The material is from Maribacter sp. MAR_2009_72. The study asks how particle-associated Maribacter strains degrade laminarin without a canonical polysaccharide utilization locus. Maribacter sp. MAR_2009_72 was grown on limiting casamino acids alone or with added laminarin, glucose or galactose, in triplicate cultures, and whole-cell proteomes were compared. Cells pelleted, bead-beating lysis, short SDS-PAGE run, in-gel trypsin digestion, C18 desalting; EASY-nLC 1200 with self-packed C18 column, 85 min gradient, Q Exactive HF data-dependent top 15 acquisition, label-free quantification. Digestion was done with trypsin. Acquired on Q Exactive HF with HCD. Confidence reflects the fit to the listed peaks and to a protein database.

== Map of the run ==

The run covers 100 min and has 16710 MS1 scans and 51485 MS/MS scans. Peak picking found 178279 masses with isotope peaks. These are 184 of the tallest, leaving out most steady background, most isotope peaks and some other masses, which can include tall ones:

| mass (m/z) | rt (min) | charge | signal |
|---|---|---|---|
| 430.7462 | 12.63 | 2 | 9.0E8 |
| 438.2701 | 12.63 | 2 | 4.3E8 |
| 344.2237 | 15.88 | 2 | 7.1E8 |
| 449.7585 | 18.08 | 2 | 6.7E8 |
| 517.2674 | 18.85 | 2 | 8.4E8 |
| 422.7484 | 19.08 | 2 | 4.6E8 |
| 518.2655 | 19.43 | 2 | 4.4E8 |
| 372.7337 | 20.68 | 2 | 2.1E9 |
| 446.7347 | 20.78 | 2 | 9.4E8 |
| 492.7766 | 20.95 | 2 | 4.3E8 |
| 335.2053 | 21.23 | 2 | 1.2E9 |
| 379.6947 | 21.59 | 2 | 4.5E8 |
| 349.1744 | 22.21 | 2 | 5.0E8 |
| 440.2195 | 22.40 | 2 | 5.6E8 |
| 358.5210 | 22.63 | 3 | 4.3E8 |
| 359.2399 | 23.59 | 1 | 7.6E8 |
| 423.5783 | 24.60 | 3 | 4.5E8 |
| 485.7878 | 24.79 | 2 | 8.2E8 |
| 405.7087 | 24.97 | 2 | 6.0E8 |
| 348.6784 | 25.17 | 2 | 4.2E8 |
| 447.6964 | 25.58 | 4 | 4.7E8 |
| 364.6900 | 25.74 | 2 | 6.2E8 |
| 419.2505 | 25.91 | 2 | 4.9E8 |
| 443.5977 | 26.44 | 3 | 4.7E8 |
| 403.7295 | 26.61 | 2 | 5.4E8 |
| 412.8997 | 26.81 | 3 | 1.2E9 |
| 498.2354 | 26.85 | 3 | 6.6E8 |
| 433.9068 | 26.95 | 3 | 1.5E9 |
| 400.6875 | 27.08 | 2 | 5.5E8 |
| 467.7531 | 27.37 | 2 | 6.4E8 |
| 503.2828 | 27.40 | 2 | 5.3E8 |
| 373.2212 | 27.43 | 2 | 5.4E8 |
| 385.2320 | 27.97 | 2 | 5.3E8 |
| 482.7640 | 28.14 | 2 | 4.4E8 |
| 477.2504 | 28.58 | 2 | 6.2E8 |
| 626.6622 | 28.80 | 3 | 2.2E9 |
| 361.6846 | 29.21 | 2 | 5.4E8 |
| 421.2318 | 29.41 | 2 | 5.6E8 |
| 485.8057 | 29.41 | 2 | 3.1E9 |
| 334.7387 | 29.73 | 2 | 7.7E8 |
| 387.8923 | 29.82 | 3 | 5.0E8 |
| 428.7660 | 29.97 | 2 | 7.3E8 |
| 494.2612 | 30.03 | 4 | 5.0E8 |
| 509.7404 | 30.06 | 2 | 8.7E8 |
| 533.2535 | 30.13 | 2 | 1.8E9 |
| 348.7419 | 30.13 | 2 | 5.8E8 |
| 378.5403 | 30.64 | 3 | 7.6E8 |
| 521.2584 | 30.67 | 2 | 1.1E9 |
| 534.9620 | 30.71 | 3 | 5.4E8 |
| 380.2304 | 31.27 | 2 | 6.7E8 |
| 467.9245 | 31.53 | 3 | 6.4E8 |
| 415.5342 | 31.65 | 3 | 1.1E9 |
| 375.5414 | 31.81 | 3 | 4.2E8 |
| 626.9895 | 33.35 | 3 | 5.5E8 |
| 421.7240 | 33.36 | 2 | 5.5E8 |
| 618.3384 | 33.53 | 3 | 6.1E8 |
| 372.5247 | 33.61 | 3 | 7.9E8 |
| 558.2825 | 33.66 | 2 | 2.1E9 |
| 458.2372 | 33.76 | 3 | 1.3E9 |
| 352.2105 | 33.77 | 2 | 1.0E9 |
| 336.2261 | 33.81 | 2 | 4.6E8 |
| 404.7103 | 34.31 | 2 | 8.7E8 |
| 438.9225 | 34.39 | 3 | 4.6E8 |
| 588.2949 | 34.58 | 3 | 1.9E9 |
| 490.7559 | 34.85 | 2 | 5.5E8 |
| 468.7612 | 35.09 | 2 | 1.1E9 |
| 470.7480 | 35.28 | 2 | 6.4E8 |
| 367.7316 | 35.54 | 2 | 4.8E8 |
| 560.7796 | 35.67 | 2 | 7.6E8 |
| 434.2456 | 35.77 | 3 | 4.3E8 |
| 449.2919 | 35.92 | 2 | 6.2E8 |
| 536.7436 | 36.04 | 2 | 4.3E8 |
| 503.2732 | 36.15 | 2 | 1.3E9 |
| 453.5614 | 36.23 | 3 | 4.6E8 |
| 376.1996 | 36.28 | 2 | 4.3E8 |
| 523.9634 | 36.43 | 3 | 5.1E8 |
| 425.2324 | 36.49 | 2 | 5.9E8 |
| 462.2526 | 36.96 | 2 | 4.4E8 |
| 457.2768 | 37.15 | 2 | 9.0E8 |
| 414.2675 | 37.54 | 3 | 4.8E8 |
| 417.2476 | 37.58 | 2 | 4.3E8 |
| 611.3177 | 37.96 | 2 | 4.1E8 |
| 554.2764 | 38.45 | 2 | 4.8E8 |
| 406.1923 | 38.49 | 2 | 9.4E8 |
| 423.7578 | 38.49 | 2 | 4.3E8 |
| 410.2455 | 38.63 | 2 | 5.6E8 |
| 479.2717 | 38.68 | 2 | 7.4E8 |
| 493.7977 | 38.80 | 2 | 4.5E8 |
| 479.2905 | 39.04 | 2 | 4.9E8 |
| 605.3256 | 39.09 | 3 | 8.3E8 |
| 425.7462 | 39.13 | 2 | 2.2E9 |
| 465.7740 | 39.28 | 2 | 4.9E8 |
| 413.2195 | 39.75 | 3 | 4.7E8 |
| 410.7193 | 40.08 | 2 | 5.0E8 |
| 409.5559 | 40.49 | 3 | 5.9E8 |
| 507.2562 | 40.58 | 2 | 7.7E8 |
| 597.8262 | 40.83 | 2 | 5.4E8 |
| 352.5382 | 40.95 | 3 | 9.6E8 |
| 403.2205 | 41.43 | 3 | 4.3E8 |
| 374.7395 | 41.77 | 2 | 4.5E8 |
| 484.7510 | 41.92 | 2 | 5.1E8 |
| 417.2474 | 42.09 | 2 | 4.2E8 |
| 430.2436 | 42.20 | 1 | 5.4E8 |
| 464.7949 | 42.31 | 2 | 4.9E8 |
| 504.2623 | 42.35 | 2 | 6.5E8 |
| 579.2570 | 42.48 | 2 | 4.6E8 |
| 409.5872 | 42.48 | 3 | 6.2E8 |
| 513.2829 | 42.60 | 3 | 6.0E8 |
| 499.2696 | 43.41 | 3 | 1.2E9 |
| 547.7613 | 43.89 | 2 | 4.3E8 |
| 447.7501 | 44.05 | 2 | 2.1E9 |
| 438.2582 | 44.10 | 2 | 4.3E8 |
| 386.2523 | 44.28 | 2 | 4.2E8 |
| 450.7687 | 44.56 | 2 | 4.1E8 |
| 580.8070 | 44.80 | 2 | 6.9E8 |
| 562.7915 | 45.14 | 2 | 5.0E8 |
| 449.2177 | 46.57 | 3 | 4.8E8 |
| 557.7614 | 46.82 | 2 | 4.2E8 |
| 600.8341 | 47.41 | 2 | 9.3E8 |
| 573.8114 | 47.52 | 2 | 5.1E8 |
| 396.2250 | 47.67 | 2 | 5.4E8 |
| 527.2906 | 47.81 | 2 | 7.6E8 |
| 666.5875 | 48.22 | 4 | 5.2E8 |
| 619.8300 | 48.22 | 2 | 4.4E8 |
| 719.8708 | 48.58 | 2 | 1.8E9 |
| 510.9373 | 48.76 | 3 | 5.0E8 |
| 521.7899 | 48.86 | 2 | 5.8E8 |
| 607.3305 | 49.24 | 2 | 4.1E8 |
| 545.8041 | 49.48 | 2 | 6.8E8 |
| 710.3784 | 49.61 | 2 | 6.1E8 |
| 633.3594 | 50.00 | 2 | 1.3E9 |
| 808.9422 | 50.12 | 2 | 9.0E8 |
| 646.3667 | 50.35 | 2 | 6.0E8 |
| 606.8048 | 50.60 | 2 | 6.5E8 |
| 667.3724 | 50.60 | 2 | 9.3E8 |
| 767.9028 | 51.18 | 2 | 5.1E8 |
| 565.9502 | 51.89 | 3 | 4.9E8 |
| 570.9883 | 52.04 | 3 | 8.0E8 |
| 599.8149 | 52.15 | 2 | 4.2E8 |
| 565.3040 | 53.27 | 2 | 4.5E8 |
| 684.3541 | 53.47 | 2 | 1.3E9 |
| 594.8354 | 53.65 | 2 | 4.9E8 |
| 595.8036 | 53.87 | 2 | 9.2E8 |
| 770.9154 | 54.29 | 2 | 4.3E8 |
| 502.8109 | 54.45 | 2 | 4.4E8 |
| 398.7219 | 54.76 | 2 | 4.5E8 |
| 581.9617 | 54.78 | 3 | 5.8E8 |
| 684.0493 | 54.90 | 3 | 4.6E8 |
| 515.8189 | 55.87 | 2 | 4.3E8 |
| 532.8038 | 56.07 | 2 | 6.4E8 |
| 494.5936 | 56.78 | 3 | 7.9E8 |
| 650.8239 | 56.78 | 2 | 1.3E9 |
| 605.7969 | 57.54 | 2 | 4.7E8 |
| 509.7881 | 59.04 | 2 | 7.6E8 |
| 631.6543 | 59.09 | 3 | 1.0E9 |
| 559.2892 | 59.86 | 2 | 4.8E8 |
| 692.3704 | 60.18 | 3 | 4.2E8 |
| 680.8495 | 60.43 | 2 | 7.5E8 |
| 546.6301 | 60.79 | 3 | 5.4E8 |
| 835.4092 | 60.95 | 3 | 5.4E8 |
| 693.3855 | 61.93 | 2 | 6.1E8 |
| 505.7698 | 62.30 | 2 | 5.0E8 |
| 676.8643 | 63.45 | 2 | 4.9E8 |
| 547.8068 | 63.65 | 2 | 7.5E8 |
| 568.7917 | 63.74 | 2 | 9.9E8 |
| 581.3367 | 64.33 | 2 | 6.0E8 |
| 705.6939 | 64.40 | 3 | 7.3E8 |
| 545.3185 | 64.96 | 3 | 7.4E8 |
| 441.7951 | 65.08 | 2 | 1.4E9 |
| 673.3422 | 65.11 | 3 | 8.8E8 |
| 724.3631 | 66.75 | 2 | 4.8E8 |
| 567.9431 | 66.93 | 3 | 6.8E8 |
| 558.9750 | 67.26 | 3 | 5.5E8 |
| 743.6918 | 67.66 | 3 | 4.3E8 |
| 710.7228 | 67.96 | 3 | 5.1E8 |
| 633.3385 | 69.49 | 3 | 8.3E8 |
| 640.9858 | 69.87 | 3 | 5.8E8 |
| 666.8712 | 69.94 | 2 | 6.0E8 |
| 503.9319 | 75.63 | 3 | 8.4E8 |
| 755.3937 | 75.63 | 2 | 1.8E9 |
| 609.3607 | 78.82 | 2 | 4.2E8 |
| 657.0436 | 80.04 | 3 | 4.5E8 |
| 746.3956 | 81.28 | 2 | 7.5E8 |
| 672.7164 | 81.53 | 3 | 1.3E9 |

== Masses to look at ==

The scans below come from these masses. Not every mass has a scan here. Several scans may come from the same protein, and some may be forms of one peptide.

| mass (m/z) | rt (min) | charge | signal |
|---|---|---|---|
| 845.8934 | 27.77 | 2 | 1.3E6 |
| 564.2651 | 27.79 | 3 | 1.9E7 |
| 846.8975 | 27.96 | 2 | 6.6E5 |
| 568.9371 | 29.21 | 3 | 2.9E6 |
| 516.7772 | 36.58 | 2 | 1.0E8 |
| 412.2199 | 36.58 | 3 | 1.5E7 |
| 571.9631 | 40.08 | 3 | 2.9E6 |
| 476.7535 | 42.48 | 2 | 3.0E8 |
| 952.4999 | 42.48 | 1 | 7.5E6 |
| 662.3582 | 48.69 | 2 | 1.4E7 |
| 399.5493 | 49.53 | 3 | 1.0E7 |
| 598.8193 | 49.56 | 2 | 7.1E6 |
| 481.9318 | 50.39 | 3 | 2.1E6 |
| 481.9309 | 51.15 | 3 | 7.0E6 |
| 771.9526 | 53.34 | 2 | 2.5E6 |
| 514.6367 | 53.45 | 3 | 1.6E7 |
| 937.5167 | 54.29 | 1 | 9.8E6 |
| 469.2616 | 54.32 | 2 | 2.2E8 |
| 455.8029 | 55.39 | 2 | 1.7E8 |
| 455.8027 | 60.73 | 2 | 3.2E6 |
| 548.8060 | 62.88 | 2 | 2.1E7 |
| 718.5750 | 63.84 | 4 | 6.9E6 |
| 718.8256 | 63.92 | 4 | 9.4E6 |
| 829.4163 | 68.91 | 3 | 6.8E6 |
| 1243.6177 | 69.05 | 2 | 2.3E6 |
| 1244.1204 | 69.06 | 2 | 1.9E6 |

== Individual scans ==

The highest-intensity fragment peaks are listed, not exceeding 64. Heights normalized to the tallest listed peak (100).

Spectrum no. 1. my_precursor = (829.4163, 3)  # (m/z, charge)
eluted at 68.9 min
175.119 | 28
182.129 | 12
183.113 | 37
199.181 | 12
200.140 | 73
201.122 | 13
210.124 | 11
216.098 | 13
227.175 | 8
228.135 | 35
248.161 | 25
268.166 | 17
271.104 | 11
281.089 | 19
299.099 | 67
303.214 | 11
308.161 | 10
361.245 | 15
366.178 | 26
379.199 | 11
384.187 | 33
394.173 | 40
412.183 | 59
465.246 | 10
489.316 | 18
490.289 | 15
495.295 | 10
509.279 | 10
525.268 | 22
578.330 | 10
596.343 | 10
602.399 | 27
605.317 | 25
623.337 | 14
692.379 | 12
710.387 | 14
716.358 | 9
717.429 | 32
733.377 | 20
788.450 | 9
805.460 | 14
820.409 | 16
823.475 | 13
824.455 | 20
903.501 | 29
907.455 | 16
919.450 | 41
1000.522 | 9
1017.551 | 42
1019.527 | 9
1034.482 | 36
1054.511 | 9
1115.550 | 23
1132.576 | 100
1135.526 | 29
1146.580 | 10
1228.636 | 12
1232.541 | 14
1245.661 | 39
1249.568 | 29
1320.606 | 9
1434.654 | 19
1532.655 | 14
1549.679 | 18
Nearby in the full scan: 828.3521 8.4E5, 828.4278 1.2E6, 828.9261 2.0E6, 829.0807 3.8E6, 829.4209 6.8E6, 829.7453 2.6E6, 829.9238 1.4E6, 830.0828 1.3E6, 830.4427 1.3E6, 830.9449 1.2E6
Putative IDs:
#1 QVPAVGGTLLDGGANTDWQDELTK with an M+1 precursor - confident, 99%
What each peak is: 200.140 is a_2+; 210.124 is b_2-H2O+; 216.098 is int. GGT; 228.135 is b_2+; 248.161 is y_2+; 268.166 is int. VPA; 308.161 is b_3-NH3+; 361.245 is y_3+; 379.199 is b_4-NH3+; 490.289 is y_4+; 495.295 is b_5+; 605.317 is y_5+; 692.379 is b_8-H2O+; 710.387 is b_8+; 716.358 is y_6-NH3+; 733.377 is y_6+; 805.460 is b_9-H2O+; 823.475 is b_9+; 919.450 is y_7+; 1034.482 is y_8+; 1135.526 is y_9+; 1232.541 is y_10-NH3+; 1249.568 is y_10+; 1320.606 is y_11+; 1434.654 is y_13+; 1532.655 is y_14-NH3+; 1549.679 is y_14+

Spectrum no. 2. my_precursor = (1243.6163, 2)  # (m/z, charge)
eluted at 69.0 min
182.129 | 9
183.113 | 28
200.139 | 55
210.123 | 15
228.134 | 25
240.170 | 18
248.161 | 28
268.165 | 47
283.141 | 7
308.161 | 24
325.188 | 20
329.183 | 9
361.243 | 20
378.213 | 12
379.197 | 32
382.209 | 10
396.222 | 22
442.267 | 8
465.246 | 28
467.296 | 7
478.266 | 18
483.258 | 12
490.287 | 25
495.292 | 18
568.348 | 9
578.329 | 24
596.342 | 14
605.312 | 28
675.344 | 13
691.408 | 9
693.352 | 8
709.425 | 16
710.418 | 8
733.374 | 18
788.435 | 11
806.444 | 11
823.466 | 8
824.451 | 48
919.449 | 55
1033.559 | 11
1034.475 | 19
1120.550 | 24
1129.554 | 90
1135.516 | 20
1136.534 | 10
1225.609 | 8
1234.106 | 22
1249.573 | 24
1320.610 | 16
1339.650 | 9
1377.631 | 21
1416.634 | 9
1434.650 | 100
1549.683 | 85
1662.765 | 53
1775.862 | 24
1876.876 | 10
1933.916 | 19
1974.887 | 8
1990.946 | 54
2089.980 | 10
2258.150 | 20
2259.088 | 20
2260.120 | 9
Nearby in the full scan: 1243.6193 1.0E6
Putative IDs:
#1 QVPAVGGTLLDGGANTDWQDELTK with an M+1 precursor - confident, 99%
What each peak is: 200.139 is a_2+; 210.123 is b_2-H2O+; 228.134 is b_2+; 248.161 is y_2+; 268.165 is int. VPA; 308.161 is b_3-NH3+; 325.188 is b_3+; 329.183 is int. GGTL; 361.243 is y_3+; 378.213 is b_4-H2O+; 379.197 is b_4-NH3+; 382.209 is int. PAVGG; 396.222 is b_4+; 467.296 is a_5+; 478.266 is b_5-NH3+; 483.258 is int. PAVGGT; 490.287 is y_4+; 495.292 is b_5+; 605.312 is y_5+; 693.352 is b_8-NH3+; 733.374 is y_6+; 806.444 is b_9-NH3+; 823.466 is b_9+; 919.449 is y_7+; 1033.559 is b_11-H2O+; 1034.475 is y_8+; 1120.550 is y_22-H2O++; 1129.554 is y_22++; 1135.516 is y_9+; 1234.106 is prec-H2O++; 1249.573 is y_10+; 1320.610 is y_11+; 1377.631 is y_12+; 1416.634 is y_13-H2O+; 1434.650 is y_13+; 1549.683 is y_14+; 1662.765 is y_15+; 1775.862 is y_16+; 1876.876 is y_17+; 1933.916 is y_18+; 1990.946 is y_19+; 2089.980 is y_20+

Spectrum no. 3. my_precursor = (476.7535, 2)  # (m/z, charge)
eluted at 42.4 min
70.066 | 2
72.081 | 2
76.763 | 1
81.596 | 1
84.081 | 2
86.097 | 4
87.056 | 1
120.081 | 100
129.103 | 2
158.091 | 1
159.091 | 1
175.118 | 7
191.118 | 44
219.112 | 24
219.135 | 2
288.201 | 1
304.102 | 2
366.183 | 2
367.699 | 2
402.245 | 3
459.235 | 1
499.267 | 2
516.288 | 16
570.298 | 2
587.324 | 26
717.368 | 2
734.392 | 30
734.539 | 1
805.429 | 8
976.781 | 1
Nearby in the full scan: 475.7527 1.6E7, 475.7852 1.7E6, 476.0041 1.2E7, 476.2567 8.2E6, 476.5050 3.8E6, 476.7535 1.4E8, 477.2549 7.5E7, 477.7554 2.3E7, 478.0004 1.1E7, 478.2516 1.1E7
Putative IDs:
#1 FAFANNLR - confident, 99%
Protein: Gluconate 2-dehydrogenase subunit 3 family protein (V1I91_19685, A0ABU7IZF7, Maribacter cobaltidurans)
What each peak is: 86.097 is immonium L/I; 87.056 is immonium N; 120.081 is immonium F; 158.091 is y_1-NH3+; 175.118 is y_1+; 191.118 is a_2+; 219.112 is b_2+; 288.201 is y_2+; 366.183 is b_3+; 367.699 is y_6++; 402.245 is y_3+; 516.288 is y_4+; 570.298 is y_5-NH3+; 587.324 is y_5+; 717.368 is y_6-NH3+; 734.392 is y_6+; 805.429 is y_7+

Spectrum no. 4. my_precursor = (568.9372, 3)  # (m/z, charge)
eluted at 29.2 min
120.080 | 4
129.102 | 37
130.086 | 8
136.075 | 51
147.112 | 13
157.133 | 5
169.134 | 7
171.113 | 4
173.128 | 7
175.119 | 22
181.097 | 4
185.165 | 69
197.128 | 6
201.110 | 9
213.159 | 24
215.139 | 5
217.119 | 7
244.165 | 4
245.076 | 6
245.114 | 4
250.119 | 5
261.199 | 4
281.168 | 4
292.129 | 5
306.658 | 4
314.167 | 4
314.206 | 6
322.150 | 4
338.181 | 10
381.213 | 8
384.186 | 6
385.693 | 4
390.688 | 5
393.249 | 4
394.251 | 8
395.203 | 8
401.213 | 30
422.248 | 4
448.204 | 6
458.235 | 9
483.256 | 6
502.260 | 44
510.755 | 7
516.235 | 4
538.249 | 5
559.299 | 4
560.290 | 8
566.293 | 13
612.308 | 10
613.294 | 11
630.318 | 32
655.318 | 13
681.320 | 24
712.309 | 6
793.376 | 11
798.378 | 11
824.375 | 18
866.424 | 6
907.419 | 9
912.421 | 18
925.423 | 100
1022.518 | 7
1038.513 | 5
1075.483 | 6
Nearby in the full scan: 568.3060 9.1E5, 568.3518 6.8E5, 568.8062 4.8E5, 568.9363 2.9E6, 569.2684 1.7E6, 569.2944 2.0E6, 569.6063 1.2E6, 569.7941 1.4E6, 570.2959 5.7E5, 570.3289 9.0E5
Putative IDs:
#1 TVHGPYE[Methyl]NYQTPER - probable, 90%
What each peak is: 136.075 is immonium Y; 173.128 is a_2+; 175.119 is y_1+; 201.110 is y_3++; 292.129 is int. YQ; 306.658 is y_5-H2O++; 338.181 is b_3+; 384.186 is y_3-NH3+; 390.688 is b_7-H2O++; 395.203 is b_4+; 401.213 is y_3+; 448.204 is b_8-NH3++; 502.260 is y_4+; 538.249 is b_9++; 612.308 is y_5-H2O+; 613.294 is y_5-NH3+; 630.318 is y_5+; 655.318 is b_6+; 793.376 is y_6+; 798.378 is b_7+; 907.419 is y_7+; 912.421 is b_8+; 1075.483 is b_9+

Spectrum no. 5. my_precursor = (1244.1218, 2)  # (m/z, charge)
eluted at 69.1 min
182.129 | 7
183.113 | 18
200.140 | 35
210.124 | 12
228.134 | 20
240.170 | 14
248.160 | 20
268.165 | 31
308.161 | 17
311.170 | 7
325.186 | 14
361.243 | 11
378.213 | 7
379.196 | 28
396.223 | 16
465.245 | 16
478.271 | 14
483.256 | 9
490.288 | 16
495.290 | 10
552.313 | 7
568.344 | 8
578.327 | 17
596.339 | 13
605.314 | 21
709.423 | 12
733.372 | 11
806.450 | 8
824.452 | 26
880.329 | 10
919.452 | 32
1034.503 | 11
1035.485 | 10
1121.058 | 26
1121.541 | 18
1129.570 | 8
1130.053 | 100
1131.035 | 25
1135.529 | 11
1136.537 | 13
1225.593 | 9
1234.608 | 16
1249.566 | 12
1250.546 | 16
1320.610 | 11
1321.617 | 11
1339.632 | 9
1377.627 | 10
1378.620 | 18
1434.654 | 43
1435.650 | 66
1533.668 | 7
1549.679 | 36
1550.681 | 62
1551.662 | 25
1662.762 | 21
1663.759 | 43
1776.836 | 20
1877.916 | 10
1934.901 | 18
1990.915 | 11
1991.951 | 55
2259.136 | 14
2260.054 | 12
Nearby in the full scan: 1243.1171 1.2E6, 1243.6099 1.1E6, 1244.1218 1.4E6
Putative IDs:
#1 QVPAVGGTLLDGGANTDWQDELTK with an M+2 precursor - confident, 99%
What each peak is: 200.140 is a_2+; 210.124 is b_2-H2O+; 228.134 is b_2+; 248.160 is y_2+; 268.165 is int. VPA; 308.161 is b_3-NH3+; 325.186 is b_3+; 361.243 is y_3+; 378.213 is b_4-H2O+; 379.196 is b_4-NH3+; 396.223 is b_4+; 478.271 is b_5-NH3+; 483.256 is int. PAVGGT; 490.288 is y_4+; 495.290 is b_5+; 552.313 is b_6+; 605.314 is y_5+; 733.372 is y_6+; 806.450 is b_9-NH3+; 919.452 is y_7+; 1135.529 is y_9+; 1136.537 is y_9+ isotope; 1234.608 is prec-NH3++; 1249.566 is y_10+; 1320.610 is y_11+; 1321.617 is y_11+ isotope; 1377.627 is y_12+; 1378.620 is y_12+ isotope; 1434.654 is y_13+; 1435.650 is y_13+ isotope; 1549.679 is y_14+; 1550.681 is y_14+ isotope; 1662.762 is y_15+; 1663.759 is y_15+ isotope; 1990.915 is y_19+

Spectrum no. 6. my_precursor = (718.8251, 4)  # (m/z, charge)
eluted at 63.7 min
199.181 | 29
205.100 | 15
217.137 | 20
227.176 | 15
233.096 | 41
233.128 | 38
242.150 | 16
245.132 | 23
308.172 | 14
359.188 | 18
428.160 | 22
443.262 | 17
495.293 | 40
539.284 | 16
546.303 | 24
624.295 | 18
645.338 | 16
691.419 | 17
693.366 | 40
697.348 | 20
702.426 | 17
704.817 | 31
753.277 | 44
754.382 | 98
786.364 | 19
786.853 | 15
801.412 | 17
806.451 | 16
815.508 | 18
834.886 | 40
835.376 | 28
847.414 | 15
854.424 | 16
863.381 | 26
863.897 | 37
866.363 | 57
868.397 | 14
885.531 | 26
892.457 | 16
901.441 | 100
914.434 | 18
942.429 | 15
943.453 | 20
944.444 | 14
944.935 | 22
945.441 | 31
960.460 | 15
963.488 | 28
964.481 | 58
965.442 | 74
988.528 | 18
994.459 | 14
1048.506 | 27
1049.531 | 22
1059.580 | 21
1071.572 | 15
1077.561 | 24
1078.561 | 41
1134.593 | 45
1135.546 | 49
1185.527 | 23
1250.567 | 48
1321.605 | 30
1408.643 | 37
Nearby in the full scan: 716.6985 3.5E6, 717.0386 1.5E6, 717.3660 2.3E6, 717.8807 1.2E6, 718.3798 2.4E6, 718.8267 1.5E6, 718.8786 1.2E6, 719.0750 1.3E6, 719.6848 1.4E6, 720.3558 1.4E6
Putative IDs:
#1 EMANMGHLVYGPYSADSFFGSDGYKK with an M+1 precursor - confident, 99%
What each peak is: 233.096 is a_2+; 308.172 is int. GHL; 428.160 is b_4-H2O+; 495.293 is y_4+; 697.348 is y_6+; 704.817 is y_13++; 753.277 is b_7-H2O+; 754.382 is y_7+; 786.364 is y_14++; 834.886 is y_15++; 863.381 is y_16++; 866.363 is b_8-H2O+; 901.441 is y_8+; 944.935 is y_17++; 945.441 is y_17++ isotope; 965.442 is b_9-H2O+; 994.459 is y_18++; 1048.506 is y_9+; 1135.546 is y_10+; 1185.527 is b_11-H2O+; 1250.567 is y_11+; 1321.605 is y_12+; 1408.643 is y_13+

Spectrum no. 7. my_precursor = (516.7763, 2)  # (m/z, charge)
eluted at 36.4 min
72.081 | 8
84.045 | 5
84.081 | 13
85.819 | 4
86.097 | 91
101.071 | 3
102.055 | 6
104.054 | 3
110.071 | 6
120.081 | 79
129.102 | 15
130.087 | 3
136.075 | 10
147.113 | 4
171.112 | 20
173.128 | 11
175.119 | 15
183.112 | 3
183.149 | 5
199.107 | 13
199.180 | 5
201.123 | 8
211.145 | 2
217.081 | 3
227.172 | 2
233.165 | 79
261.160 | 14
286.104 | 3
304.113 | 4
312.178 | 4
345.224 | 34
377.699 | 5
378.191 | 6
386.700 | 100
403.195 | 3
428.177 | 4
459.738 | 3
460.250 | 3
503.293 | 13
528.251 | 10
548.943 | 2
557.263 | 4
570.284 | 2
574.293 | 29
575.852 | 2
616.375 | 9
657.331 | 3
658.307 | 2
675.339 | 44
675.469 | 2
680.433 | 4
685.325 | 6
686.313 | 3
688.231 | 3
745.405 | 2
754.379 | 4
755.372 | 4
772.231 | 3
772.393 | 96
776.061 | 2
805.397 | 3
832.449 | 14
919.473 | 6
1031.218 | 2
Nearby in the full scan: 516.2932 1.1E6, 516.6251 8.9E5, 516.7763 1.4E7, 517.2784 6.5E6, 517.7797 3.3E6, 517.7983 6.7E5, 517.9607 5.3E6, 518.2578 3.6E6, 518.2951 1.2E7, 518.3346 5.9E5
Putative IDs:
#1 FLPTNDGIR - probable, 95%
What each peak is: 86.097 is immonium L/I; 120.081 is immonium F; 171.112 is int. GI; 175.119 is y_1+; 183.149 is int. LP-CO; 199.107 is int. PT; 211.145 is int. LP; 233.165 is a_2+; 261.160 is b_2+; 345.224 is y_3+; 377.699 is y_7-H2O++; 378.191 is y_7-NH3++; 386.700 is y_7++; 428.177 is int. PTND; 460.250 is y_4+; 557.263 is y_5-NH3+; 574.293 is y_5+; 657.331 is y_6-H2O+; 675.339 is y_6+; 754.379 is y_7-H2O+; 755.372 is y_7-NH3+; 772.393 is y_7+

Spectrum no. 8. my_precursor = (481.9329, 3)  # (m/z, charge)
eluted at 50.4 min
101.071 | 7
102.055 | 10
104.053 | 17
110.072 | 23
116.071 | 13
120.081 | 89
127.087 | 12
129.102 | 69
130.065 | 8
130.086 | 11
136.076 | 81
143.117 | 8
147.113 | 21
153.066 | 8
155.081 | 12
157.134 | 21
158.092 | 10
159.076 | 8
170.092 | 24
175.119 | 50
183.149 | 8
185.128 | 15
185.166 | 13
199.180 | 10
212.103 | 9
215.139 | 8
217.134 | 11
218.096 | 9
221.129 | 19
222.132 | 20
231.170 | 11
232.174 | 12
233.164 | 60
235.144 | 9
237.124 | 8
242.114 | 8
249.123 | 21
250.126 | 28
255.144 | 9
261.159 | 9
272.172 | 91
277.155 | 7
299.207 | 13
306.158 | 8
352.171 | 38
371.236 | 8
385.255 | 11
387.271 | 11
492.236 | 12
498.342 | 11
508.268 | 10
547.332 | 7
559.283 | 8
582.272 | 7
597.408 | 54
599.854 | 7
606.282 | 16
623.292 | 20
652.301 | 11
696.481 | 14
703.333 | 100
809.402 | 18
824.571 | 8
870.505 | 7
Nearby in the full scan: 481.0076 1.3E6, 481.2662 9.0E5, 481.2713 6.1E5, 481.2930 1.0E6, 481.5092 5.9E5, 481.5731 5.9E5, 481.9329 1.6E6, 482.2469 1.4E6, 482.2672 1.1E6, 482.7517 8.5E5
Putative IDs:
#1 NMGDAMKVPIIVR - confident, 99%
What each peak is: 104.053 is immonium M; 158.092 is y_1-NH3+; 175.119 is y_1+; 218.096 is a_2+; 299.207 is y_5++; 387.271 is y_3+; 597.408 is y_5+; 599.854 is y_11++; 696.481 is y_6+; 824.571 is y_7+

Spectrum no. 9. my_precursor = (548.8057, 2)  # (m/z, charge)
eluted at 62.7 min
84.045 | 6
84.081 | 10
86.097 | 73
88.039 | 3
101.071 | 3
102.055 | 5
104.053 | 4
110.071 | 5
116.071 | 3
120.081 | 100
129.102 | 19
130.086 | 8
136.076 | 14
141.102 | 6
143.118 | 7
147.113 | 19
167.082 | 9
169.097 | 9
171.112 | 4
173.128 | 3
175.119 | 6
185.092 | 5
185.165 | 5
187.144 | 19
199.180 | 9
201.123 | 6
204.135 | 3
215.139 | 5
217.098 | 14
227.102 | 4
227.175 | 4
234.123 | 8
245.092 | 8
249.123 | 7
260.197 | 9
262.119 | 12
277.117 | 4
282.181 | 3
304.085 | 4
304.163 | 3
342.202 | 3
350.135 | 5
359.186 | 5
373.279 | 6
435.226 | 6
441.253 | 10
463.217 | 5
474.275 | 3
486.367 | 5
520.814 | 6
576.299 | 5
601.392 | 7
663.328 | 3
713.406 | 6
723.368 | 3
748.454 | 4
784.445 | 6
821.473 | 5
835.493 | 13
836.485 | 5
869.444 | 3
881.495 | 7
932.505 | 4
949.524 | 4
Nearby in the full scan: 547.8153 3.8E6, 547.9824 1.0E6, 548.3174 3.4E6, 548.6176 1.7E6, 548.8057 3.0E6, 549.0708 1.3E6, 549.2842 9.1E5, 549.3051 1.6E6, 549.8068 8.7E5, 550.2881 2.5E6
Putative IDs:
#1 FNSFDILIK - confident, 99%
Protein: NUDIX domain-containing protein (V1I91_00055, A0ABU7IN87, Maribacter cobaltidurans)
What each peak is: 84.081 is immonium K-NH3; 86.097 is immonium L/I; 88.039 is immonium D; 120.081 is immonium F; 129.102 is y_1-H2O+; 130.086 is y_1-NH3+; 147.113 is y_1+; 199.180 is int. IL-CO; 227.175 is int. IL; 234.123 is a_2+; 245.092 is b_2-NH3+; 260.197 is y_2+; 262.119 is b_2+; 342.202 is int. DIL; 350.135 is int. SFD; 373.279 is y_3+; 463.217 is int. SFDI; 486.367 is y_4+; 601.392 is y_5+; 748.454 is y_6+; 835.493 is y_7+; 949.524 is y_8+

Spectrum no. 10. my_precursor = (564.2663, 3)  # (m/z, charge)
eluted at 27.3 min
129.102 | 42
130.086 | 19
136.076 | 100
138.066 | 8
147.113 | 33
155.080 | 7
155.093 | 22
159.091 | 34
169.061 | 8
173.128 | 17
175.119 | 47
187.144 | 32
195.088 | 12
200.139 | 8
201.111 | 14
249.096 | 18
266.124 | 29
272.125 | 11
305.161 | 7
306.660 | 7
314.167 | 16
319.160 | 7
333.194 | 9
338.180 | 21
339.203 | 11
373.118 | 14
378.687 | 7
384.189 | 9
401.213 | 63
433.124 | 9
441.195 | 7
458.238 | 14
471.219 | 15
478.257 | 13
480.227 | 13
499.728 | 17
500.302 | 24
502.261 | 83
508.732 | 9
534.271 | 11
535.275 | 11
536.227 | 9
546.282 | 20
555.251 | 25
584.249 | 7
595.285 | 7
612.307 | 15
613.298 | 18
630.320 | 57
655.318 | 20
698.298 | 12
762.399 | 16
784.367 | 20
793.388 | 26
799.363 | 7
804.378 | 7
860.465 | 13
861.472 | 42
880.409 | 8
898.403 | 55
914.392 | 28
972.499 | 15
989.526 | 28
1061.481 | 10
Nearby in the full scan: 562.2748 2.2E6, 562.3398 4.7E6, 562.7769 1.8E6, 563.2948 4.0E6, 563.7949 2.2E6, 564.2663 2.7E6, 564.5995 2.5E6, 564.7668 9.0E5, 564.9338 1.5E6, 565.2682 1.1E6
Against scan 4, this peptide measures about 14.01 Da lighter. Recurring here: scan 4's b_3+, b_6+, y_1+, y_3+, y_3++, y_4+, y_5+ and y_6+. Moved by the same mass: scan 4's b_7+ to 784.367, b_8+ to 898.403.
Putative IDs:
#1 TVHGPYENYQTPER - confident, 99%
What each peak is: 136.076 is immonium Y; 155.080 is int. GP; 173.128 is a_2+; 175.119 is y_1+; 195.088 is int. HG; 201.111 is y_3++; 306.660 is y_5-H2O++; 319.160 is b_6-H2O++; 338.180 is b_3+; 384.189 is y_3-NH3+; 401.213 is y_3+; 441.195 is b_8-NH3++; 502.261 is y_4+; 612.307 is y_5-H2O+; 613.298 is y_5-NH3+; 630.320 is y_5+; 655.318 is b_6+; 784.367 is b_7+; 793.388 is y_6+; 898.403 is b_8+

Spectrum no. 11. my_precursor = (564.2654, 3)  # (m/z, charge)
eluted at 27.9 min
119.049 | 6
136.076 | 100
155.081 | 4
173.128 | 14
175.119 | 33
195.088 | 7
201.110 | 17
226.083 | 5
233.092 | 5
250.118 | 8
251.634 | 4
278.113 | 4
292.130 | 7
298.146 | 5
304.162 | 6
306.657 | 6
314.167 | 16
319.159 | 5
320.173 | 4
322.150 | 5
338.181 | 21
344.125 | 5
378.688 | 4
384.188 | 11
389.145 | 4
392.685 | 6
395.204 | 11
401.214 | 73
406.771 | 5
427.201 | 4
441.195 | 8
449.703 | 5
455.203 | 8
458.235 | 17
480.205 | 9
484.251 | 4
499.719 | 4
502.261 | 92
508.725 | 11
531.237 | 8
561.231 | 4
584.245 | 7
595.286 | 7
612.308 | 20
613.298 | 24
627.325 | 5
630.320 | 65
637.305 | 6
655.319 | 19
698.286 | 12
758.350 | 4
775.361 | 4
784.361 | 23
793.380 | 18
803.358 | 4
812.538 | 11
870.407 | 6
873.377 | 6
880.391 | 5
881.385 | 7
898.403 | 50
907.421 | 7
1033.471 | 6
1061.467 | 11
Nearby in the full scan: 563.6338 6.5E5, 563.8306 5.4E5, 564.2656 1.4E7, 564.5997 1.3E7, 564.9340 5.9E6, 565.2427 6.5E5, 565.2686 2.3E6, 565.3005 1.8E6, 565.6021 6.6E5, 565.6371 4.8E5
The same precursor as scan 10. Recurring here: scan 10's b_7+, b_8+, y_1+, y_3+, y_3++, y_4+, y_5+ and y_6+.
Putative IDs:
#1 TVHGPYENYQTPER - confident, 99%
What each peak is: 136.076 is immonium Y; 155.081 is int. GP; 173.128 is a_2+; 175.119 is y_1+; 195.088 is int. HG; 201.110 is y_3++; 250.118 is int. NY-CO; 251.634 is y_4++; 278.113 is int. NY; 292.130 is int. YQ; 304.162 is y_2+; 306.657 is y_5-H2O++; 319.159 is b_6-H2O++; 320.173 is b_3-H2O+; 338.181 is b_3+; 384.188 is y_3-NH3+; 392.685 is b_7++; 395.204 is b_4+; 401.214 is y_3+; 441.195 is b_8-NH3++; 449.703 is b_8++; 455.203 is int. HGPY; 484.251 is y_4-H2O+; 502.261 is y_4+; 531.237 is b_9++; 612.308 is y_5-H2O+; 613.298 is y_5-NH3+; 627.325 is a_6+; 630.320 is y_5+; 637.305 is b_6-H2O+; 655.319 is b_6+; 784.361 is b_7+; 793.380 is y_6+; 870.407 is a_8+; 880.391 is b_8-H2O+; 881.385 is b_8-NH3+; 898.403 is b_8+; 907.421 is y_7+; 1033.471 is a_9+; 1061.467 is b_9+

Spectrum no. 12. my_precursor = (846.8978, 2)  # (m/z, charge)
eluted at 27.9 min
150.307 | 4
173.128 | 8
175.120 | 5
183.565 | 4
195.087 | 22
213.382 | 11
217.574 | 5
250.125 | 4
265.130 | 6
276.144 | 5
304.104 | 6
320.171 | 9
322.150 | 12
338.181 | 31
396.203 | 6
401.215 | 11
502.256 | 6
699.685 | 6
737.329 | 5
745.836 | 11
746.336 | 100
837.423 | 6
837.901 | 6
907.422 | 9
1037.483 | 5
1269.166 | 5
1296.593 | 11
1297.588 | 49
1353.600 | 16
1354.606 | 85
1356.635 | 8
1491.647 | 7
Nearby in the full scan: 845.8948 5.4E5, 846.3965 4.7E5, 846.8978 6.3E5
Putative IDs:
#1 TVHGPYENYQTPER with an M+2 precursor - confident, 99%
What each peak is: 173.128 is a_2+; 175.120 is y_1+; 320.171 is b_3-H2O+; 338.181 is b_3+; 401.215 is y_3+; 502.256 is y_4+; 737.329 is y_12-NH3++; 745.836 is y_12++; 746.336 is y_12++ isotope; 907.422 is y_7+; 1296.593 is y_10+; 1297.588 is y_10+ isotope; 1353.600 is y_11+; 1354.606 is y_11+ isotope

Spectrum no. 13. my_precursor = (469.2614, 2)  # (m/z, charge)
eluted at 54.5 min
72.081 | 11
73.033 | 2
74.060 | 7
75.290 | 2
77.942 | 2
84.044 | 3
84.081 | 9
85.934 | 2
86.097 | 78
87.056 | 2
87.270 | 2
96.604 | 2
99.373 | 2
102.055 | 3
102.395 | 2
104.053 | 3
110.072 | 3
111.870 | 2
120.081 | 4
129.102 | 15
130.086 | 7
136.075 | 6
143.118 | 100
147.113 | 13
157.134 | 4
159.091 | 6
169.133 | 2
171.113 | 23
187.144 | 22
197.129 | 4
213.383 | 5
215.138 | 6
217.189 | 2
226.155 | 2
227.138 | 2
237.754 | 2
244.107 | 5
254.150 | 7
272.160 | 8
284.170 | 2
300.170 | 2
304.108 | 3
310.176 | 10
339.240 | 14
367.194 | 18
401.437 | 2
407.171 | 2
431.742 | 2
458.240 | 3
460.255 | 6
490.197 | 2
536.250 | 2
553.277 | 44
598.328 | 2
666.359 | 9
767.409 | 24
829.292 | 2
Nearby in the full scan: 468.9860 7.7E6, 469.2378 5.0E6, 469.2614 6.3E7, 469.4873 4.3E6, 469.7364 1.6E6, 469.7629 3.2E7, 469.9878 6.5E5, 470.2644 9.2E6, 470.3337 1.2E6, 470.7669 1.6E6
Putative IDs:
#1 GLTIWGYK - confident, 99%
Protein: Gluconate 2-dehydrogenase subunit 3 family protein (V1I91_19685, A0ABU7IZF7, Maribacter cobaltidurans)
What each peak is: 74.060 is immonium T; 84.081 is immonium K-NH3; 86.097 is immonium L/I; 129.102 is y_1-H2O+; 130.086 is y_1-NH3+; 136.075 is immonium Y; 143.118 is a_2+; 147.113 is y_1+; 159.091 is immonium W; 171.113 is b_2+; 187.144 is int. LT-CO; 197.129 is int. LT-H2O; 215.138 is int. LT; 244.107 is int. WG; 254.150 is b_3-H2O+; 272.160 is b_3+; 300.170 is int. IW; 310.176 is y_2+; 367.194 is y_3+; 407.171 is int. WGY; 431.742 is y_7-H2O++; 458.240 is int. TIWG; 460.255 is prec-H2O++; 536.250 is y_4-NH3+; 553.277 is y_4+; 666.359 is y_5+; 767.409 is y_6+

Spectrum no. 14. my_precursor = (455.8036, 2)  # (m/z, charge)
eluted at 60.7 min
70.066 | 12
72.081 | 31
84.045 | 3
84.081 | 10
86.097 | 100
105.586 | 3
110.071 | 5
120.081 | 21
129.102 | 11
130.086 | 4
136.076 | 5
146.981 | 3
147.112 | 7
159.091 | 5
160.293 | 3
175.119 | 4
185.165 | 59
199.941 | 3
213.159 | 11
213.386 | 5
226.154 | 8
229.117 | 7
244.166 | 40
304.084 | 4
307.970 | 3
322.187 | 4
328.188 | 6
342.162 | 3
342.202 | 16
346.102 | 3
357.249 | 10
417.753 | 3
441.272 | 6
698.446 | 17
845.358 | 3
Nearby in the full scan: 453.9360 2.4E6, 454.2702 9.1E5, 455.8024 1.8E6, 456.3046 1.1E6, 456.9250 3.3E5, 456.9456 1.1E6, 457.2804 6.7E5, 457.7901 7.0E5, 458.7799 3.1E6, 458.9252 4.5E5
Putative IDs:
#1 LVDLILPK - likely, 65%
#2 LVDIILPK - unlikely, 30%
I/L variants: identical fragment masses.
Protein: Gluconate 2-dehydrogenase subunit 3 family protein (V1I91_19685, A0ABU7IZF7, Maribacter cobaltidurans)
What each peak is under the best match: 70.066 is immonium P; 72.081 is immonium V; 84.081 is immonium K-NH3; 86.097 is immonium L/I; 129.102 is y_1-H2O+; 130.086 is y_1-NH3+; 147.112 is y_1+; 185.165 is a_2+; 213.159 is b_2+; 226.154 is y_2-H2O+; 229.117 is int. DL; 244.166 is y_2+; 328.188 is b_3+; 342.202 is int. DLI; 357.249 is y_3+; 441.272 is b_4+; 698.446 is y_6+

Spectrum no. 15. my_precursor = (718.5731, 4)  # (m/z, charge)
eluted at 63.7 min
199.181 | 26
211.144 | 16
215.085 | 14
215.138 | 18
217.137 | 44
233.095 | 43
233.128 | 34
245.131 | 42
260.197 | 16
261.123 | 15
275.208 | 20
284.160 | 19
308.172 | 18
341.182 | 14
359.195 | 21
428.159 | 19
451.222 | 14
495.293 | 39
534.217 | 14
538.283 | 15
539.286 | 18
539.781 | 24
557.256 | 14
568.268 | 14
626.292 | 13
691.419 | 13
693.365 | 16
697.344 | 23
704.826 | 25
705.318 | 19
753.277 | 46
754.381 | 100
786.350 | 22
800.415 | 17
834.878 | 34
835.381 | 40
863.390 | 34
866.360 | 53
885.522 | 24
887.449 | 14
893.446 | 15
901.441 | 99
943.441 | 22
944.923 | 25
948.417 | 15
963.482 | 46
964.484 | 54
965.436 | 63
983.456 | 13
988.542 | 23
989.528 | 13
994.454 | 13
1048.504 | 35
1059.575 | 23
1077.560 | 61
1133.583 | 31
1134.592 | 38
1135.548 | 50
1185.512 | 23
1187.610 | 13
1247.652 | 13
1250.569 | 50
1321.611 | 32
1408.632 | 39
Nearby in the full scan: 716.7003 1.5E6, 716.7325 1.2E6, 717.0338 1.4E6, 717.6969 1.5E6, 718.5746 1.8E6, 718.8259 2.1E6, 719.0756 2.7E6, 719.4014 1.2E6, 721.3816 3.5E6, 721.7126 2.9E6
Putative IDs:
#1 EMANMGHLVYGPYSADSFFGSDGYKK - confident, 99%
What each peak is: 233.095 is a_2+; 233.128 is int. PY-CO; 261.123 is int. PY; 275.208 is y_2+; 308.172 is int. GHL; 428.159 is b_4-H2O+; 451.222 is y_8++; 495.293 is y_4+; 534.217 is int. PYSAD; 568.268 is y_10++; 697.344 is y_6+; 704.826 is y_13++; 753.277 is b_7-H2O+; 754.381 is y_7+; 786.350 is y_14++; 834.878 is y_15++; 835.381 is y_15++ isotope; 863.390 is y_16++; 866.360 is b_8-H2O+; 901.441 is y_8+; 944.923 is y_17++; 965.436 is b_9-H2O+; 983.456 is b_9+; 994.454 is y_18++; 1048.504 is y_9+; 1135.548 is y_10+; 1185.512 is b_11-H2O+; 1250.569 is y_11+; 1321.611 is y_12+; 1408.632 is y_13+

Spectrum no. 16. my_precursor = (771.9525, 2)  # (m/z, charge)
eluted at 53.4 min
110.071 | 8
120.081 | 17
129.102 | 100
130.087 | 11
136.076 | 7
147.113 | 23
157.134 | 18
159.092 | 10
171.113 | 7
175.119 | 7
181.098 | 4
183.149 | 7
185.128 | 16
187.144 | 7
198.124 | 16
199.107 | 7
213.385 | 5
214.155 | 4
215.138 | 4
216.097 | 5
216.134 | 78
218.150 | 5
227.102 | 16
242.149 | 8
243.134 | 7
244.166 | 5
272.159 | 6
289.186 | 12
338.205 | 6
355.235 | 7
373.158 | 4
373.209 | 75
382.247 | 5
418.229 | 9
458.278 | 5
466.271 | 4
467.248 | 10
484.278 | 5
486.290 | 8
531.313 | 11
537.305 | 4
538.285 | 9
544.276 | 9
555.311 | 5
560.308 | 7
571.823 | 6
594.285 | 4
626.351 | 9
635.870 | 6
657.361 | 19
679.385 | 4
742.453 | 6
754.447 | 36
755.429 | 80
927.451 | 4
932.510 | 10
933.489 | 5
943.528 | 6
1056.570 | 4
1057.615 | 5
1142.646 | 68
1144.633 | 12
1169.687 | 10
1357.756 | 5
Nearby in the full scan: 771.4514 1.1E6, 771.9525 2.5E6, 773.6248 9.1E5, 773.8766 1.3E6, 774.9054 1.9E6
Putative IDs:
#1 ALSKPIGFELLPEK with an M+1 precursor - confident, 99%
Protein: NUDIX domain-containing protein (V1I91_00055, A0ABU7IN87, Maribacter cobaltidurans)
What each peak is: 120.081 is immonium F; 129.102 is y_1-H2O+; 130.087 is y_1-NH3+; 147.113 is y_1+; 157.134 is a_2+; 185.128 is b_2+; 244.166 is a_3+; 272.159 is b_3+; 373.209 is y_3+; 382.247 is b_4-H2O+; 486.290 is y_4+; 544.276 is int. PIGFE; 571.823 is y_10++; 635.870 is y_11++; 657.361 is int. PIGFEL; 679.385 is y_12++; 932.510 is y_8+; 943.528 is b_9+; 1142.646 is y_10+; 1169.687 is b_11+; 1357.756 is y_12+

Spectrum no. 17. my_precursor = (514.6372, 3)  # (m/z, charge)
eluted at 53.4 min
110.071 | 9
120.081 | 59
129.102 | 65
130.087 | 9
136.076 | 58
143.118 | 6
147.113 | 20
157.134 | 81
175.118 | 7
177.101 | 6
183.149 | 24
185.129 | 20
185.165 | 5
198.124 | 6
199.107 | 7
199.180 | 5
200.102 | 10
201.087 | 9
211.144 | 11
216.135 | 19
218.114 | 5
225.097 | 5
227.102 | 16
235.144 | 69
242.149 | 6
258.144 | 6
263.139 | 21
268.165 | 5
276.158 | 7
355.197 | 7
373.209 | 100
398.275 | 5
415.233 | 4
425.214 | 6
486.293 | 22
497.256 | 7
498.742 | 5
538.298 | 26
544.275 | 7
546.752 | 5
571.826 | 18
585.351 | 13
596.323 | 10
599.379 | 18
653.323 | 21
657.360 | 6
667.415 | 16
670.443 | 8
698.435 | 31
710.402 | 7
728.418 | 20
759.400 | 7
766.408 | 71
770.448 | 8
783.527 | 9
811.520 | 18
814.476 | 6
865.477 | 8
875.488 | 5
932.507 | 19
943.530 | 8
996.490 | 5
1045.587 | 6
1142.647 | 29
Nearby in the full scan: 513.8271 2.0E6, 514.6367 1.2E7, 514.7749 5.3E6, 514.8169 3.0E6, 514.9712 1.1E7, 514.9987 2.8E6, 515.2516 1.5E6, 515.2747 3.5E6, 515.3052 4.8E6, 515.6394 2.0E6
Putative IDs:
#1 ALSKPIGFELLPEK - confident, 99%
Protein: NUDIX domain-containing protein (V1I91_00055, A0ABU7IN87, Maribacter cobaltidurans)
What each peak is: 120.081 is immonium F; 129.102 is y_1-H2O+; 130.087 is y_1-NH3+; 147.113 is y_1+; 157.134 is a_2+; 183.149 is int. PI-CO; 185.129 is b_2+; 198.124 is int. SK-H2O; 199.107 is int. PE-CO; 211.144 is int. PI; 216.135 is int. SK; 227.102 is int. PE; 258.144 is y_2-H2O+; 268.165 is int. PIG; 276.158 is y_2+; 355.197 is y_3-H2O+; 373.209 is y_3+; 415.233 is int. PIGF; 486.293 is y_4+; 544.275 is int. PIGFE; 571.826 is y_10++; 585.351 is b_11++; 599.379 is y_5+; 657.360 is int. PIGFEL; 667.415 is b_7+; 710.402 is y_6-H2O+; 728.418 is y_6+; 814.476 is b_8+; 875.488 is y_7+; 932.507 is y_8+; 943.530 is b_9+; 1045.587 is y_9+; 1142.647 is y_10+
Another precursor seems to contribute: YVLDLSYR (2+, m/z 514.78): 175.118 is y_1+; 263.139 is b_2+; 425.214 is y_3+; 538.298 is y_4+; 653.323 is y_5+; 766.408 is y_6+; 865.477 is y_7+

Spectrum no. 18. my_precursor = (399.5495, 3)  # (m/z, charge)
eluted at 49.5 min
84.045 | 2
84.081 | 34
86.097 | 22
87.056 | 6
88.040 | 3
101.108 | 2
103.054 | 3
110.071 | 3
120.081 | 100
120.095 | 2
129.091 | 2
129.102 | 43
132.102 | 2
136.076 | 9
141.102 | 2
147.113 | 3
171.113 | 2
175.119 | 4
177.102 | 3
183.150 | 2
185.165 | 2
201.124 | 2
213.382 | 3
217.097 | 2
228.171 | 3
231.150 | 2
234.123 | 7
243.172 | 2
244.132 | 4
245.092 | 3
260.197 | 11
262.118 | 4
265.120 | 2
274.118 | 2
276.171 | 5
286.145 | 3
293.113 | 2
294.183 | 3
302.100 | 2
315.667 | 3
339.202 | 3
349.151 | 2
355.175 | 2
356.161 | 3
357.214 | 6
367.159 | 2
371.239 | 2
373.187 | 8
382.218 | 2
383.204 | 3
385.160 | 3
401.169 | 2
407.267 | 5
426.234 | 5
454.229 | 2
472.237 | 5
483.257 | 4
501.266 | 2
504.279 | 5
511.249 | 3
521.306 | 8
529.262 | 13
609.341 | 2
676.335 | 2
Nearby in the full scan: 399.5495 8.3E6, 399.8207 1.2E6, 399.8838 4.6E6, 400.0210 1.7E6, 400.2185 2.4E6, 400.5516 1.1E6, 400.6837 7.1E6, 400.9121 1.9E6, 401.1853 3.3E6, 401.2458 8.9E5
Putative IDs:
#1 KVEDGFNFKI - confident, 99%
Protein: NUDIX domain-containing protein (V1I91_00055, A0ABU7IN87, Maribacter cobaltidurans)
What each peak is: 84.045 is immonium E-H2O; 84.081 is immonium K-NH3; 86.097 is immonium L/I; 87.056 is immonium N; 88.040 is immonium D; 101.108 is a_1+; 120.081 is immonium F; 132.102 is y_1+; 228.171 is b_2+; 234.123 is int. FN-CO; 243.172 is y_2-NH3+; 260.197 is y_2+; 262.118 is int. FN; 276.171 is int. FK; 302.100 is int. EDG; 339.202 is b_3-H2O+; 357.214 is b_3+; 401.169 is int. VEDG; 407.267 is y_3+; 454.229 is b_4-H2O+; 472.237 is b_4+; 501.266 is a_5+; 504.279 is y_4-NH3+; 511.249 is b_5-H2O+; 521.306 is y_4+; 529.262 is b_5+; 676.335 is b_6+

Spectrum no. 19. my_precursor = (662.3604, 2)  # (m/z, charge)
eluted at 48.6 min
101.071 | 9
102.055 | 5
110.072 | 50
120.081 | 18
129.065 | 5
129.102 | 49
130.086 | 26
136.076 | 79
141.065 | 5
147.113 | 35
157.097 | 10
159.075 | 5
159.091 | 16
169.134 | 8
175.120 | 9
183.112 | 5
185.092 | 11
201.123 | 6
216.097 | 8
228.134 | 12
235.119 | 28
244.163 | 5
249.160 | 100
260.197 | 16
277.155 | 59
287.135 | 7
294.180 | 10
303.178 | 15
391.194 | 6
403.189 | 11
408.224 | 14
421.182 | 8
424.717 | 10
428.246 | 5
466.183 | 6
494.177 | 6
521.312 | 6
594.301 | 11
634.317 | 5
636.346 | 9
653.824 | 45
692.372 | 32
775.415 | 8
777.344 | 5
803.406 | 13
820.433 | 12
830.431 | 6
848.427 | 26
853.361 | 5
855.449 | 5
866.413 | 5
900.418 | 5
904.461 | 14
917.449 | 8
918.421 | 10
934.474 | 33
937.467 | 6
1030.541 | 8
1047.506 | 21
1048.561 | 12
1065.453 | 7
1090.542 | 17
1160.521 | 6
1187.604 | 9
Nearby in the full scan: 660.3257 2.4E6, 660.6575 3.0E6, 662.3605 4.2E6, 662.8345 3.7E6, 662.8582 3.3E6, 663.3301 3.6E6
Putative IDs:
#1 LYLNQGNLNFK - probable, 90%
What each peak is: 101.071 is immonium Q; 120.081 is immonium F; 129.102 is y_1-H2O+; 130.086 is y_1-NH3+; 136.076 is immonium Y; 147.113 is y_1+; 228.134 is int. LN; 249.160 is a_2+; 277.155 is b_2+; 294.180 is y_2+; 391.194 is y_3-NH3+; 408.224 is y_3+; 521.312 is y_4+; 692.372 is y_6+; 775.415 is a_7+; 803.406 is b_7+; 820.433 is y_7+; 917.449 is y_8-NH3+; 934.474 is y_8+; 1030.541 is b_9+

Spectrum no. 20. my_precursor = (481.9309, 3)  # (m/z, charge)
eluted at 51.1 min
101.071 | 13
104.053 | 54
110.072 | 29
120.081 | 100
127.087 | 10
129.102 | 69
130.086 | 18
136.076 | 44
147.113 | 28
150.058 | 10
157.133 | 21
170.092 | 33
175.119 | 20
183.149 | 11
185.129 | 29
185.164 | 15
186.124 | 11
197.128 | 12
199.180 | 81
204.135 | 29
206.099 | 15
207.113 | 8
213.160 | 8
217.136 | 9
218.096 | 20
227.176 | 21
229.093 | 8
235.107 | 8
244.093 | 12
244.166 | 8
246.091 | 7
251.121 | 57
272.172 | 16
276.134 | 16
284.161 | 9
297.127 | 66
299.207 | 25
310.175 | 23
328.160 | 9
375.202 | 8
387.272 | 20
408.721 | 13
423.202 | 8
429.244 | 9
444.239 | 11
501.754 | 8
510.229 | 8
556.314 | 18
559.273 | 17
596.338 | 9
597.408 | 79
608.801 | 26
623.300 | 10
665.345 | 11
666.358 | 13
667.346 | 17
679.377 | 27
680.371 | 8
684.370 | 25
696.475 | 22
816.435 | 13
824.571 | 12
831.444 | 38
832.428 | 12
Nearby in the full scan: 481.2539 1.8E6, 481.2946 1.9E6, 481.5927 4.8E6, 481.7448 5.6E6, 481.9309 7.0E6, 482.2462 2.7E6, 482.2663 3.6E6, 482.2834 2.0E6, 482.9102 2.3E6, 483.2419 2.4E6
Same precursor as scan 8. Shared peaks include scan 8's y_1+, y_3+, y_5+, y_5++, y_6+ and y_7+.
Putative IDs:
#1 NMGDAMKVPIIVR - probable, 90%
#2 LLVDDAHGFGTLGK with an M+1 precursor - unlikely, 5%
The evidence is split between these peptides.
What each peak is under the best match: 104.053 is immonium M; 175.119 is y_1+; 218.096 is a_2+; 246.091 is b_2+; 299.207 is y_5++; 387.272 is y_3+; 597.408 is y_5+; 696.475 is y_6+; 824.571 is y_7+

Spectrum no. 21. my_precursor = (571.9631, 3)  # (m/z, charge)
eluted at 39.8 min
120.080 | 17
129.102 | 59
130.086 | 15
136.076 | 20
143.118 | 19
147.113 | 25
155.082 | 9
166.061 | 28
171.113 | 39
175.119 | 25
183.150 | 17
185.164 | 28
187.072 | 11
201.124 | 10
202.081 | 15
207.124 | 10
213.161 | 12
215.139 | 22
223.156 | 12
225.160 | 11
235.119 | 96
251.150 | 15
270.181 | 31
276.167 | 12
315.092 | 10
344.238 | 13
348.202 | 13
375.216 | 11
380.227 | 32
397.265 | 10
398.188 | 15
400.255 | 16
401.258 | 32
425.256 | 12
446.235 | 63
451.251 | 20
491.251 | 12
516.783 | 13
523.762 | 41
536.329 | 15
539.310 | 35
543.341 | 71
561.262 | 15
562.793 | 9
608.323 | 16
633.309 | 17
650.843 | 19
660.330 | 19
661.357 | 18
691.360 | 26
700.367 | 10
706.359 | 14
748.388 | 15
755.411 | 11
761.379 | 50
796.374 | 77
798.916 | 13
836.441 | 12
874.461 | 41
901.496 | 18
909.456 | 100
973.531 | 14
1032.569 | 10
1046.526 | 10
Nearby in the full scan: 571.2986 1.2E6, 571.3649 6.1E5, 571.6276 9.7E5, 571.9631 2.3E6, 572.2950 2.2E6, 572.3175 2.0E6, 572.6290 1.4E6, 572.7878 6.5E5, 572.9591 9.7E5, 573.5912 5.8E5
Putative IDs: unidentified

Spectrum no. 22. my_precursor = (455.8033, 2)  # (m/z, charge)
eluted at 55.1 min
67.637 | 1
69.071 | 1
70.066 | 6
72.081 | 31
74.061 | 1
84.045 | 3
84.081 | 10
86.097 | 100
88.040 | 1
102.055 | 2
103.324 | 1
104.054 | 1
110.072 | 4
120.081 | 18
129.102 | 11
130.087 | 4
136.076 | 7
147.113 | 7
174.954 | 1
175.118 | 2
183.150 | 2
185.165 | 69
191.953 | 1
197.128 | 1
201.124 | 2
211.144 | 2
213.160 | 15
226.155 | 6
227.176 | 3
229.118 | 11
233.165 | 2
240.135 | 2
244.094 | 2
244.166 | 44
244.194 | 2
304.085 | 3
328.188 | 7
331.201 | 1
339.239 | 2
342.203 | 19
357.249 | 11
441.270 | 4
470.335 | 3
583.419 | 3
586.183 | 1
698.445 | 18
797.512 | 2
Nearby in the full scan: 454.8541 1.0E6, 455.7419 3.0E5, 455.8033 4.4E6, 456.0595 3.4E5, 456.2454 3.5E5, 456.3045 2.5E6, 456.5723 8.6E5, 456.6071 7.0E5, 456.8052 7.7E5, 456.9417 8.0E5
Putative IDs:
#1 LVDLILPK - likely, 65%
#2 LVDIILPK - unlikely, 30%
I/L variants: identical fragment masses.
Protein: Gluconate 2-dehydrogenase subunit 3 family protein (V1I91_19685, A0ABU7IZF7, Maribacter cobaltidurans)
What each peak is under the best match: 70.066 is immonium P; 72.081 is immonium V; 84.081 is immonium K-NH3; 86.097 is immonium L/I; 88.040 is immonium D; 129.102 is y_1-H2O+; 130.087 is y_1-NH3+; 147.113 is y_1+; 183.150 is int. LP-CO; 185.165 is a_2+; 201.124 is int. DL-CO; 211.144 is int. LP; 213.160 is b_2+; 226.155 is y_2-H2O+; 227.176 is int. LI; 229.118 is int. DL; 244.166 is y_2+; 328.188 is b_3+; 339.239 is y_3-H2O+; 342.203 is int. DLI; 357.249 is y_3+; 441.270 is b_4+; 470.335 is y_4+; 583.419 is y_5+; 698.445 is y_6+; 797.512 is y_7+

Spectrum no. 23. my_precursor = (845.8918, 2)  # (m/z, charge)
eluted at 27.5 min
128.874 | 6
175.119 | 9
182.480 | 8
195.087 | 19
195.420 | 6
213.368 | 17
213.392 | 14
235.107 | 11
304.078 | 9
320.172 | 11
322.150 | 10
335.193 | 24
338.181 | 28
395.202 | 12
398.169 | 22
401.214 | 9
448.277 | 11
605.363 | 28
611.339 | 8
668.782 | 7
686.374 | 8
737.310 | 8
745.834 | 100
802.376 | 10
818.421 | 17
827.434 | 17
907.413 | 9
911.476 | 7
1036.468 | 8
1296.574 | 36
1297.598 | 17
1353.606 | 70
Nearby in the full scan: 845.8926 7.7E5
The same neutral mass as scan 11, at another charge and at about the same time. The peaks in common include that scan's b_3+, b_4+, y_1+, y_3+ and y_7+.
Putative IDs:
#1 TVHGPYENYQTPER - confident, 99%
What each peak is: 175.119 is y_1+; 195.087 is int. HG; 320.172 is b_3-H2O+; 338.181 is b_3+; 395.202 is b_4+; 401.214 is y_3+; 745.834 is y_12++; 907.413 is y_7+; 1036.468 is y_8+; 1296.574 is y_10+; 1353.606 is y_11+

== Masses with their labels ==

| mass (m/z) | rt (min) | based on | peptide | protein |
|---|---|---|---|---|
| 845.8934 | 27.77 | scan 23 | TVHGPYENYQTPER | - |
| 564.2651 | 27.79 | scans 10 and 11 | TVHGPYENYQTPER | - |
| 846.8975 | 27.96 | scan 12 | TVHGPYENYQTPER with an M+2 precursor | - |
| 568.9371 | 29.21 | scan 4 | TVHGPYE[Methyl]NYQTPER | - |
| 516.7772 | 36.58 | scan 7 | FLPTNDGIR | - |
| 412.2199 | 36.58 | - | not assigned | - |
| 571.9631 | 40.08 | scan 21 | not assigned | - |
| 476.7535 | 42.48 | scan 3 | FAFANNLR | Gluconate 2-dehydrogenase subunit 3 family protein (A0ABU7IZF7) |
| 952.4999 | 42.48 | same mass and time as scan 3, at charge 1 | FAFANNLR | Gluconate 2-dehydrogenase subunit 3 family protein (A0ABU7IZF7) |
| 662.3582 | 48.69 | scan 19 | LYLNQGNLNFK | - |
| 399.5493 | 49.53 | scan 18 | KVEDGFNFKI | NUDIX domain-containing protein (A0ABU7IN87) |
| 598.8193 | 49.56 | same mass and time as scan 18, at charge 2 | KVEDGFNFKI | NUDIX domain-containing protein (A0ABU7IN87) |
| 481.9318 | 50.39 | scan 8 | NMGDAMKVPIIVR | - |
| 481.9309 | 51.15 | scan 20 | NMGDAMKVPIIVR | - |
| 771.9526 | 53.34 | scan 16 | ALSKPIGFELLPEK with an M+1 precursor | NUDIX domain-containing protein (A0ABU7IN87) |
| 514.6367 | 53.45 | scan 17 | ALSKPIGFELLPEK | NUDIX domain-containing protein (A0ABU7IN87) |
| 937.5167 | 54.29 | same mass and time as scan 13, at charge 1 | GLTIWGYK | Gluconate 2-dehydrogenase subunit 3 family protein (A0ABU7IZF7) |
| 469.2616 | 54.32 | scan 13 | GLTIWGYK | Gluconate 2-dehydrogenase subunit 3 family protein (A0ABU7IZF7) |
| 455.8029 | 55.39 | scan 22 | LVDLILPK (I or L uncertain) | Gluconate 2-dehydrogenase subunit 3 family protein (A0ABU7IZF7) |
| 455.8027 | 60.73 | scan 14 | LVDLILPK (I or L uncertain) | Gluconate 2-dehydrogenase subunit 3 family protein (A0ABU7IZF7) |
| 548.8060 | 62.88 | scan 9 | FNSFDILIK | NUDIX domain-containing protein (A0ABU7IN87) |
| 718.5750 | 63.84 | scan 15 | EMANMGHLVYGPYSADSFFGSDGYKK | - |
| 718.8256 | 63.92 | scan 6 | EMANMGHLVYGPYSADSFFGSDGYKK with an M+1 precursor | - |
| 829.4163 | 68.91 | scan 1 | QVPAVGGTLLDGGANTDWQDELTK with an M+1 precursor | - |
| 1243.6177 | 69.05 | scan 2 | QVPAVGGTLLDGGANTDWQDELTK with an M+1 precursor | - |
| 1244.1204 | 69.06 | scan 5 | QVPAVGGTLLDGGANTDWQDELTK with an M+2 precursor | - |

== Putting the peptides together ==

- Scans 3, 13, 14 and 22: 3 peptides of Gluconate 2-dehydrogenase subunit 3 family protein (V1I91_19685, A0ABU7IZF7, Maribacter cobaltidurans). These scans cover residues 54-61 and 164-179 of its 215 residues.
- Scans 9, 16, 17 and 18: 3 peptides of NUDIX domain-containing protein (V1I91_00055, A0ABU7IN87, Maribacter cobaltidurans). These scans cover residues 147-160, 187-195 and 221-230 of its 230 residues.